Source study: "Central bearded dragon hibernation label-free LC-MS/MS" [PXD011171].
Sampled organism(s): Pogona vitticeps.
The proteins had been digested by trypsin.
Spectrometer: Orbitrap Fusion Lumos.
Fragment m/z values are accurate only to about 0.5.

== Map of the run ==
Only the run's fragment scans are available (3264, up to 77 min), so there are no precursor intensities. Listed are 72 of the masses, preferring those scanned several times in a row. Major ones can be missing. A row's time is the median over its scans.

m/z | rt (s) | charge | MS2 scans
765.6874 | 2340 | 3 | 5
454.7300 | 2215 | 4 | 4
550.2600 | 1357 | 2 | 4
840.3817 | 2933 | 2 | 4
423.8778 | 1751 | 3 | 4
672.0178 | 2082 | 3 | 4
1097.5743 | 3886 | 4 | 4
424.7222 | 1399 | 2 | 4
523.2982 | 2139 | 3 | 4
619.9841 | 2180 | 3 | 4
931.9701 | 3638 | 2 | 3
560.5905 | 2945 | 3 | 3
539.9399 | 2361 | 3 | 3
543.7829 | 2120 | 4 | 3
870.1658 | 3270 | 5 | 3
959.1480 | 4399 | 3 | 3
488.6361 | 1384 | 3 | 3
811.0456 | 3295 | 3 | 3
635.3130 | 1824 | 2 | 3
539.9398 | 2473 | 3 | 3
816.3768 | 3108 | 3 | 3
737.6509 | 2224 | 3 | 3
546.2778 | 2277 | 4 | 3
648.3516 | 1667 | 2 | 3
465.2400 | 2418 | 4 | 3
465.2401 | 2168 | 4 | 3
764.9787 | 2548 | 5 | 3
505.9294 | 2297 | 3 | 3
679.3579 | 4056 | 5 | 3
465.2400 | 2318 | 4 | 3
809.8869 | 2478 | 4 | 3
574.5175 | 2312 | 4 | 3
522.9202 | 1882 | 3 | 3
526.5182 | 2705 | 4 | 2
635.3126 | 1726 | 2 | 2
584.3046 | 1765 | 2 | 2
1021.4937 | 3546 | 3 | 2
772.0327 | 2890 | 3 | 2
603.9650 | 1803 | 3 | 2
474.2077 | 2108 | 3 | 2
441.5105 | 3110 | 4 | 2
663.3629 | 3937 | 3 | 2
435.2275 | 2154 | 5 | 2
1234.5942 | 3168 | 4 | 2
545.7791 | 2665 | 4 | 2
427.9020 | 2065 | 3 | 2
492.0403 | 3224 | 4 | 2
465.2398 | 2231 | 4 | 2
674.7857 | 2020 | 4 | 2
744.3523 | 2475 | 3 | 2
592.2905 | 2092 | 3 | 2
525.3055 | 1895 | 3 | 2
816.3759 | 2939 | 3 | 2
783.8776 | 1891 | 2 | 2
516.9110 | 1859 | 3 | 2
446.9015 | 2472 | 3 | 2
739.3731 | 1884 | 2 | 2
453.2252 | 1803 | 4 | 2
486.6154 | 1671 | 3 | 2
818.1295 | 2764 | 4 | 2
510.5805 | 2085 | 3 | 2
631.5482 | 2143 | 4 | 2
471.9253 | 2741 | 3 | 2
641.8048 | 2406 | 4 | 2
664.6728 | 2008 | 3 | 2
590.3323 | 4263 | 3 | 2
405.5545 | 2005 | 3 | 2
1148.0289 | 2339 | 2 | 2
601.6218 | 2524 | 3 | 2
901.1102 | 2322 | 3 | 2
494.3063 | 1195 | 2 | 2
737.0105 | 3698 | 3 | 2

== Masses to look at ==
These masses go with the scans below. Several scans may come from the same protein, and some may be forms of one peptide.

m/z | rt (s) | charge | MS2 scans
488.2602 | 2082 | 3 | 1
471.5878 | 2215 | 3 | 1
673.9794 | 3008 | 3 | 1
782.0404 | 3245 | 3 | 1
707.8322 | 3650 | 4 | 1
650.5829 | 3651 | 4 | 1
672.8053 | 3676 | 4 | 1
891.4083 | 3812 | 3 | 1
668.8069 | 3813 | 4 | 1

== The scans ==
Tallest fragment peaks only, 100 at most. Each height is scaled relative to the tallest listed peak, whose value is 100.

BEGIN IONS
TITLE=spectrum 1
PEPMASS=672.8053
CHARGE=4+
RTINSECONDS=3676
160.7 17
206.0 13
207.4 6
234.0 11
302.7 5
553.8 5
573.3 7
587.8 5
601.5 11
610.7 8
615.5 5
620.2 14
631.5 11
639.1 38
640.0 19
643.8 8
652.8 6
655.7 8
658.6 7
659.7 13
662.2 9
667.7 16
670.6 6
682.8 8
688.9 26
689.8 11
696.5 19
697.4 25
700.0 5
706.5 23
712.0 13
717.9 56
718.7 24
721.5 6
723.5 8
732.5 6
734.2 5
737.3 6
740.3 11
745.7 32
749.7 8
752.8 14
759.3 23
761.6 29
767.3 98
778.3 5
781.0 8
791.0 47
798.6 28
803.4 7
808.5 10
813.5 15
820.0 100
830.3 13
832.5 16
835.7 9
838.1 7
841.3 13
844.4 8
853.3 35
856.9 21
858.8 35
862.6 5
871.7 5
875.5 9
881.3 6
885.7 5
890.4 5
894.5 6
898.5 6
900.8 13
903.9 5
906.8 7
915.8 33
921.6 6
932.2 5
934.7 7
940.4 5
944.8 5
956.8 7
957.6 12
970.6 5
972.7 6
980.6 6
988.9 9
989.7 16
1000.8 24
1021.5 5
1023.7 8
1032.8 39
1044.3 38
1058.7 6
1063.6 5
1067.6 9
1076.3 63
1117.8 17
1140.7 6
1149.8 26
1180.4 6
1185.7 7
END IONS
Best candidate: MTSAFSSM[Oxidation]DGHEDGRELDFSALLR (prob. 0.95)
Identified fragments: y19^2+ = 1076.3, y19^3+ = 717.9, y18^2+ = 1032.8, y11^2+ = 639.1, y23^3+ = 853.3, y16^2+ = 915.8, y18^3+ = 688.9, y20^2+ = 1149.8, y6 = 706.5, y12^2+ = 696.5, b15^2+ = 813.5, b8-H2O = 841.3, y17^3+ = 659.7, y17^2+ = 988.9, y18-H2O^2+ = 1023.7, y10^2+ or y16^3+ = 610.7, y7-H2O = 803.4, y9 = 1063.6

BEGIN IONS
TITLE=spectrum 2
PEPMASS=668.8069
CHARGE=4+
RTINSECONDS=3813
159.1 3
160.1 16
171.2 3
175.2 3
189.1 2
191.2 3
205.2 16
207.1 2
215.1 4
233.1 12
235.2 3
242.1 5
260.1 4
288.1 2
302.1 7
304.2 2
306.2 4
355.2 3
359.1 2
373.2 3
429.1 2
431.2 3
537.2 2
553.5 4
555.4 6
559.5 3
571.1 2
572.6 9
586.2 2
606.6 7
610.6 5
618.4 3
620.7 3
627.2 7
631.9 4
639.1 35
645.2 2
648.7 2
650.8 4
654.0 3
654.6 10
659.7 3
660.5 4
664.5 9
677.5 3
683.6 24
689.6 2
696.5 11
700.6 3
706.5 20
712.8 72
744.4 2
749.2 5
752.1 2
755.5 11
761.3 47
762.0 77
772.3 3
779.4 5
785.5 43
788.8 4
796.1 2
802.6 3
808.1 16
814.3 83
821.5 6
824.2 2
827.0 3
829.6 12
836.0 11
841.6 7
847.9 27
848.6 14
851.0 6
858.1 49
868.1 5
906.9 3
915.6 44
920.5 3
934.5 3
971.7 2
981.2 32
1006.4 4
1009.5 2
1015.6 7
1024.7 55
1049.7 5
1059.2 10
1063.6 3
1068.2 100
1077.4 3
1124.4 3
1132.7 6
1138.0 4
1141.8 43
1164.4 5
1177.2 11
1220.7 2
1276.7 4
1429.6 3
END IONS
Compared with scan 1, the neutral mass is about 15.99 Da lighter. The peaks in common include scan 1's y6, y9, y11^2+, y12^2+ and y16^2+. Shifted by that mass, divided by the ion's charge: scan 1's y17^2+ to 981.2, y17^3+ to 654.6, y18^2+ to 1024.7, y18^3+ to 683.6, y19^2+ to 1068.2.
Best candidate: MTSAFSSMDGHEDGRELDFSALLR (prob. 0.99)
Identified fragments: y19^2+ = 1068.2, y22^3+ = 814.3, y19^3+ = 712.8, y18^2+ = 1024.7, y15^2+ = 858.1, y13^2+ = 761.3, y16^2+ = 915.6, y21^3+ = 785.5, y20^2+ = 1141.8, y11^2+ = 639.1, y17^2+ = 981.2, y23^3+ = 847.9, y18^3+ = 683.6, y6 = 706.5, a2 = 205.2, y14^2+ = 829.6, b2 = 233.1, y21^2+ = 1177.2, y12^2+ = 696.5, y20-H2O^3+ = 755.5, y19-H2O^2+ = 1059.2, y17^3+ = 654.6, y15^3+ = 572.6, parent-H2O^4+ = 664.5, b3-H2O = 302.1, y7 = 821.5, b2-H2O = 215.1, y11 = 1276.7, b4-H2O = 373.2, y5 = 559.5, y8 = 934.5, y9 = 1063.6, y1 = 175.2, y22^2+ = 1220.7, y2 = 288.1

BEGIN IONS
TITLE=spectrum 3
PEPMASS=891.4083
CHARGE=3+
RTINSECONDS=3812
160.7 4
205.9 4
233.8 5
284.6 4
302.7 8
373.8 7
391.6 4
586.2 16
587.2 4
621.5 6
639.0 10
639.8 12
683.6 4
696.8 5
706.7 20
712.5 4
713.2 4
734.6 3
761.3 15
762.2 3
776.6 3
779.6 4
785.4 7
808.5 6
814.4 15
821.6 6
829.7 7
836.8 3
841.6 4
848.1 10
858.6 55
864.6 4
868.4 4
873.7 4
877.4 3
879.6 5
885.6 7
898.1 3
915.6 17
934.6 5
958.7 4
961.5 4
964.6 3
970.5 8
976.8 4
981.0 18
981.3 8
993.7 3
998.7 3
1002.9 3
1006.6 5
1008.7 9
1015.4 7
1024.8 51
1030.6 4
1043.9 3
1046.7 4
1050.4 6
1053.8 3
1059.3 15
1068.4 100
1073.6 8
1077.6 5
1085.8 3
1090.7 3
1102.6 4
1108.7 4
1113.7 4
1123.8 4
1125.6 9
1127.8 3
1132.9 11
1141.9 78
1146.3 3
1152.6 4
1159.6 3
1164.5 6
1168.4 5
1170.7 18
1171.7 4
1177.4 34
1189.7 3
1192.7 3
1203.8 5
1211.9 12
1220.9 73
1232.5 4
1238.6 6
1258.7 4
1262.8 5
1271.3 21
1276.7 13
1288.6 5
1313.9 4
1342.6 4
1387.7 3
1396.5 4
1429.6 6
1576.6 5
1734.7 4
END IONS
Same neutral mass as scan 2, in a different charge state and at about the same time. Recurring here: that scan's y17^2+, y18^2+, y19^2+, y20^2+, y21^2+, y22^2+, y22^3+ and y23^3+.
Best candidate: MTSAFSSMDGHEDGRELDFSALLR (prob. 0.99)
Identified fragments: y19^2+ = 1068.4, y20^2+ = 1141.9, y22^2+ = 1220.9, y18^2+ = 1024.8, y21^2+ = 1177.4, y23^2+ = 1271.3, y6 or y19-H2O^3+ = 706.7, y17^2+ = 981.0, y16^2+ = 915.6, y13^2+ = 761.3, y22^3+ = 814.4, y19-H2O^2+ or y19-NH3^2+ = 1059.3, y11 = 1276.7, y22-H2O^2+ or y22-NH3^2+ = 1211.9, y20-H2O^2+ or y20-NH3^2+ = 1132.9, y11^2+ = 639.0, y23^3+ = 848.1, b10 = 1015.4, y8 = 934.6, b13 = 1396.5, b11 = 1152.6, y11-H2O = 1258.7

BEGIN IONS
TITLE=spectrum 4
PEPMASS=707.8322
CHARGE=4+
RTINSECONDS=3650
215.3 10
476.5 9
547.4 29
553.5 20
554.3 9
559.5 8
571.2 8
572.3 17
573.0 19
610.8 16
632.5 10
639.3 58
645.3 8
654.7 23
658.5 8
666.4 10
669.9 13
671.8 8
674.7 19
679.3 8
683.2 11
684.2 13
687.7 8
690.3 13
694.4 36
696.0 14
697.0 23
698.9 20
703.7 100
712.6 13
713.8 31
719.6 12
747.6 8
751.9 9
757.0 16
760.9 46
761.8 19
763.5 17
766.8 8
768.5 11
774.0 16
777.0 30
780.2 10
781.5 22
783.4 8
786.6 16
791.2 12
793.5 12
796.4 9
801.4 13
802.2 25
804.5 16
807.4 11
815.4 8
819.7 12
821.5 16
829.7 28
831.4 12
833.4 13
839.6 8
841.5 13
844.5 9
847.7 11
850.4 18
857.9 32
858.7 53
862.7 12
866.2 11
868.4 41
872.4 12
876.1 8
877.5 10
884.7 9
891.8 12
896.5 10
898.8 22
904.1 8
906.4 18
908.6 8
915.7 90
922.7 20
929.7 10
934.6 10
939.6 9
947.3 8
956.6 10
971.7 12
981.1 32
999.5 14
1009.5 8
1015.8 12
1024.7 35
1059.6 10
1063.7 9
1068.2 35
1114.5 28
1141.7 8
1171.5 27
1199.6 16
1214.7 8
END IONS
Relative to scan 3, the neutral mass is about 156.10 Da heavier. Shared peaks include that scan's y8, y13^2+, y16^2+, y17^2+, y18^2+, y19^2+ and y20^2+. Moved by the same mass: scan 3's b10 to 1171.5 (b11 here).
Best candidate: RMTSAFSSMDGHEDGRELDFSALLR (prob. 0.99)
Identified fragments: parent-H2O^4+ = 703.7, y16^2+ = 915.7, y13^2+ = 760.9, b8 = 868.4, b6 = 694.4, y18^2+ = 1024.7, y19^2+ = 1068.2, y17^2+ = 981.1, y15^2+ = 857.9, b14^2+ = 777.0, y14^2+ = 829.7, b10 = 1114.5, b11 = 1171.5, b8-H2O = 850.4, y7 = 821.5, b9 = 999.5, b13^2+ = 719.6, y8 = 934.6, a6 = 666.4, y9 = 1063.7, y5 = 559.5, b22^2+ = 1214.7, y20^2+ = 1141.7

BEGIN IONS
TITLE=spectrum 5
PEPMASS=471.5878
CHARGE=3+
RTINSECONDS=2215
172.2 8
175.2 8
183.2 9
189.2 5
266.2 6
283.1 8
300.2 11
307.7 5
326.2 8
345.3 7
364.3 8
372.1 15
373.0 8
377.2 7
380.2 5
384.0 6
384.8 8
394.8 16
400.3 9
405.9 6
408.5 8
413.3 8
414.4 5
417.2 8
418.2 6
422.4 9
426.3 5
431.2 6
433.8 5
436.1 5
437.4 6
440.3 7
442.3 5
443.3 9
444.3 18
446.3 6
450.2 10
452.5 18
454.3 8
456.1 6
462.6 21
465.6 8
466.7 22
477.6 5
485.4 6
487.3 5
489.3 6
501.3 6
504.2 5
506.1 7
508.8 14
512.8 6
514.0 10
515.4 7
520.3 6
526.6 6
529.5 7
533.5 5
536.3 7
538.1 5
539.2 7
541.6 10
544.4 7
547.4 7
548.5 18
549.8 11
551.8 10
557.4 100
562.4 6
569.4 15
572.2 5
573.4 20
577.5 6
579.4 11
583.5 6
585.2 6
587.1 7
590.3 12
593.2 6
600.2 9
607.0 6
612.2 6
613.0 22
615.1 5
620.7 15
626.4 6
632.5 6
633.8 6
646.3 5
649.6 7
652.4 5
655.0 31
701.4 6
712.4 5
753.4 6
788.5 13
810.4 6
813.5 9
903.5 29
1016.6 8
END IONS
Best candidate: NGQPLDSKEVAVR (prob. 0.99)
Identified fragments: y10^2+ = 557.4, y8 = 903.5, y5 = 573.4, y8^2+ = 452.5, y4 = 444.3, y7^2+ = 394.8, y10^3+ = 372.1, y9^2+ = 508.8, y7 = 788.5, b3 = 300.2, y8-H2O^2+ = 443.3, b3-NH3 = 283.1, y9 = 1016.6, b2 = 172.2, y1 = 175.2, y3 = 345.3, y6 = 701.4, b7 = 712.4, y4-H2O = 426.3, b4-NH3 = 380.2

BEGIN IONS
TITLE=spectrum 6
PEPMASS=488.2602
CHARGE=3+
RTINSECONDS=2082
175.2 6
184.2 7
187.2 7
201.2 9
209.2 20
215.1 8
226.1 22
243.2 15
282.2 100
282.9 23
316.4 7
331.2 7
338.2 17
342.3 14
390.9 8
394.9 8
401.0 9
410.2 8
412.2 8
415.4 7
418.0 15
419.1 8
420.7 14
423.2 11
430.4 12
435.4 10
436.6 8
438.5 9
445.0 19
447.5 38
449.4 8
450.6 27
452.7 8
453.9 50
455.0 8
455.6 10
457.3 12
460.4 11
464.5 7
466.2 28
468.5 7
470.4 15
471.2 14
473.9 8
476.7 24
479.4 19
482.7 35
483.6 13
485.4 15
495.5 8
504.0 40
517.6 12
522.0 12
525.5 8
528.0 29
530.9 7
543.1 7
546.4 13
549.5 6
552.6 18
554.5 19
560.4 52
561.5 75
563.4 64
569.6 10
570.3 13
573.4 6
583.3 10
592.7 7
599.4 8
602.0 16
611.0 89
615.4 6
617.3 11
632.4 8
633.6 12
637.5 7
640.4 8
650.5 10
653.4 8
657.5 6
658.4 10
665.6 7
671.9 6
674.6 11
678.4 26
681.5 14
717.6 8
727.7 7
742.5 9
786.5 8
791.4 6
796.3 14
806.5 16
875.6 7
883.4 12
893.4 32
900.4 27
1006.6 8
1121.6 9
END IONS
Best candidate: NKVDLSQDPKYR (prob. 0.99)
Identified fragments: y4^2+ = 282.2, y10^2+ = 611.0, y9^2+ = 561.5, y4 = 563.4, y8^2+ = 504.0, y7^2+ = 447.5, y7 = 893.4, y3 = 466.2, y11^3+ or b8^2+ = 450.6, b8 = 900.4, y5 = 678.4, b2-NH3 = 226.1, y2 = 338.2, y6 = 806.5, b2 = 243.2, b3 = 342.3, b5 = 570.3, b4 = 457.3, y9 = 1121.6, y8 = 1006.6, a2 = 215.1, b6-NH3 = 640.4, y1 = 175.2

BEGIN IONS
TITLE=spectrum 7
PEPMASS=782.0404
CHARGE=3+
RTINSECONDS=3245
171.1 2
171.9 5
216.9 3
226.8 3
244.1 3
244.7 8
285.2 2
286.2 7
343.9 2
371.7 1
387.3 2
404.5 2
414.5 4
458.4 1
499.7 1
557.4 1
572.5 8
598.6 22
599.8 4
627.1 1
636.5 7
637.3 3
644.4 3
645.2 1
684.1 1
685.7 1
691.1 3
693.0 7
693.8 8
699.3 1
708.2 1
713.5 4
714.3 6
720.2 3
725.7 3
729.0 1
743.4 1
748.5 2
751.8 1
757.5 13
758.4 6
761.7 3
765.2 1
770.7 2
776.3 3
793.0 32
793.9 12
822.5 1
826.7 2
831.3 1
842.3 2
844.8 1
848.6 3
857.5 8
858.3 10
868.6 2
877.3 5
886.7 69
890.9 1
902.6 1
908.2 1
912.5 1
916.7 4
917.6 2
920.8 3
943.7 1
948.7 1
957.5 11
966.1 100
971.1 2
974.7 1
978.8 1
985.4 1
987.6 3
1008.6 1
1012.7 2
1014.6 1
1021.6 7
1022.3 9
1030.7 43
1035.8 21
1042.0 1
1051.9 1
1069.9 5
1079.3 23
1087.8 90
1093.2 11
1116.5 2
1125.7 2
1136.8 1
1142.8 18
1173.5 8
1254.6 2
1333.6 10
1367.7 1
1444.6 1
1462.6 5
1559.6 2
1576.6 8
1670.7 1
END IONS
Best candidate: AVNEC[Carbamidomethyl]GEAEIEC[Carbamidomethyl]RLDVRVPQ (prob. 0.99)
Identified fragments: y16^2+ = 966.1, y18^2+ = 1087.8, y17^2+ = 1030.7, y13^2+ = 793.0, y5 = 598.6, y9 = 1142.8, y12^2+ = 757.5, y14^2+ = 857.5, y11^2+ = 693.0, y10^2+ = 636.5, y17-H2O^2+ = 1021.6, y6 = 713.5, y5 isotope = 599.8, parent-H2O^3+ = 776.3, y14-H2O^2+ = 848.6, y2 = 244.1, y16^3+ = 644.4, y18^3+ = 725.7, y10-NH3 = 1254.6, b3 = 285.2, b2 = 171.1

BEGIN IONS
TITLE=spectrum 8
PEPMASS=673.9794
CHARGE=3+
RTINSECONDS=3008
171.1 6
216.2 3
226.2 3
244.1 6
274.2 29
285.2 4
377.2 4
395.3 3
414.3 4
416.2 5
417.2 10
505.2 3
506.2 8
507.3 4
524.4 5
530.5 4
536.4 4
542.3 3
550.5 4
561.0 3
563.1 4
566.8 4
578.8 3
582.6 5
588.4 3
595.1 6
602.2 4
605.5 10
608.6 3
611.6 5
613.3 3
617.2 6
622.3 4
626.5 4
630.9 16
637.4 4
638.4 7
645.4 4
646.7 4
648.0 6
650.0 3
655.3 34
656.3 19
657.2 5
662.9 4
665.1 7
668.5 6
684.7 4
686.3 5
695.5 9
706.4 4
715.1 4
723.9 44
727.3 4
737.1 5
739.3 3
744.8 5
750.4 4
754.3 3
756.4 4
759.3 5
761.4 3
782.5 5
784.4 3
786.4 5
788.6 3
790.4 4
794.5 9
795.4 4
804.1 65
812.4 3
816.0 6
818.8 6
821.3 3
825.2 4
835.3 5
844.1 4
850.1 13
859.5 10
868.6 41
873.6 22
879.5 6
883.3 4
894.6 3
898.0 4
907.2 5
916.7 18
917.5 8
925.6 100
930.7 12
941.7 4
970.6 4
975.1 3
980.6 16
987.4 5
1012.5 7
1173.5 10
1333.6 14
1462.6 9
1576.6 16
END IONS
Against scan 7, this peptide measures about 324.18 Da lighter. Recurring here: that scan's b2 and b3. Moved by the same mass, divided by the ion's charge: that scan's y5 to 274.2 (y2 here), y13^2+ to 630.9 (y10^2+ here), y14^2+ to 695.5 (y11^2+ here), y16^2+ to 804.1 (y13^2+ here), y17^2+ to 868.6 (y14^2+ here).
Best candidate: AVNEC[Carbamidomethyl]GEAEIEC[Carbamidomethyl]RLDVR (prob. 0.99)
Identified fragments: y15^2+ = 925.6, y13^2+ = 804.1, y12^2+ = 723.9, y14^2+ = 868.6, y2 = 274.2, y15-H2O^2+ or y15-NH3^2+ = 916.7, y10^2+ = 630.9, y14-H2O^2+ = 859.5, y11^2+ = 695.5, b2 = 171.1, b8^2+ = 416.2, b3 = 285.2, b4 = 414.3, y16^2+ = 975.1

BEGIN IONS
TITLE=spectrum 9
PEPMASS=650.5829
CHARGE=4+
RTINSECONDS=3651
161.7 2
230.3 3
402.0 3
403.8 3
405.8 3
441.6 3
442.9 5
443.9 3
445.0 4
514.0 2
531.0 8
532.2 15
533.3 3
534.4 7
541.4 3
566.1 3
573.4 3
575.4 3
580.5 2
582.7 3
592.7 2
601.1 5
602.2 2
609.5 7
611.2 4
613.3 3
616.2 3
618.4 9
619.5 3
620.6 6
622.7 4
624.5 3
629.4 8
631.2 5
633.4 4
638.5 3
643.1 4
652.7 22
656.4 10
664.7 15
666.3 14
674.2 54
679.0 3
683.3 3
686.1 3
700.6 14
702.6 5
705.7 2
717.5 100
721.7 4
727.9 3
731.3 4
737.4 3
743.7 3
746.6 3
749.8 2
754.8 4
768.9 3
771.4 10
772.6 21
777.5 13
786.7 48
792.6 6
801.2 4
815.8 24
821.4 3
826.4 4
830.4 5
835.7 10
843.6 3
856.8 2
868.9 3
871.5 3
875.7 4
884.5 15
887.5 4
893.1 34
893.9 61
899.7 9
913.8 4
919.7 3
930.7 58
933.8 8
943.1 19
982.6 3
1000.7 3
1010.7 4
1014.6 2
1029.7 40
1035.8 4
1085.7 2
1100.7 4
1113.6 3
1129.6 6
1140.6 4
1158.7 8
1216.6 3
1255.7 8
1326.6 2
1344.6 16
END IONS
Best candidate: SVNRNEAKTESQPEVDVWEILR (prob. 0.98)
Identified fragments: y7 = 930.7, y8 = 1029.7, b16^2+ = 893.1, y6 = 815.8, b12 = 1344.6, b6 = 700.6, b7 = 771.4, b15^2+ = 835.7, b8 = 899.7, y9 = 1158.7, b17-H2O^2+ = 933.8, y10 = 1255.7, b10 = 1129.6, b18^2+ = 1035.8, b9 = 1000.7, b9-H2O = 982.6, b11 = 1216.6

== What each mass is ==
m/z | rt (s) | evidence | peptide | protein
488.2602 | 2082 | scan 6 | NKVDLSQDPKYR | MYBPC3
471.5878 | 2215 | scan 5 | NGQPLDSKEVAVR | MYBPC3
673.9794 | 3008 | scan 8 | AVNEC[Carbamidomethyl]GEAEIEC[Carbamidomethyl]RLDVR | MYBPC3
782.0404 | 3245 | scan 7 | AVNEC[Carbamidomethyl]GEAEIEC[Carbamidomethyl]RLDVRVPQ | MYBPC3
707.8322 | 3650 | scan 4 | RMTSAFSSMDGHEDGRELDFSALLR | MYBPC3
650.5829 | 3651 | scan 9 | SVNRNEAKTESQPEVDVWEILR | MYBPC3
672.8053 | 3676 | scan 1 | MTSAFSSM[Oxidation]DGHEDGRELDFSALLR | MYBPC3
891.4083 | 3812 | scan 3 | MTSAFSSMDGHEDGRELDFSALLR | MYBPC3
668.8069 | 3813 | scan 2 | MTSAFSSMDGHEDGRELDFSALLR | MYBPC3

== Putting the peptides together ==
- Scans 1, 2, 3, 4, 5, 6, 7, 8 and 9: 7 peptides of Myosin-binding protein C, cardiac-type (MYBPC3, A0ABM5F9V1). These scans cover residues 289-313, 320-341, 1025-1037, 1232-1243 and 1270-1289 of its 1289 residues.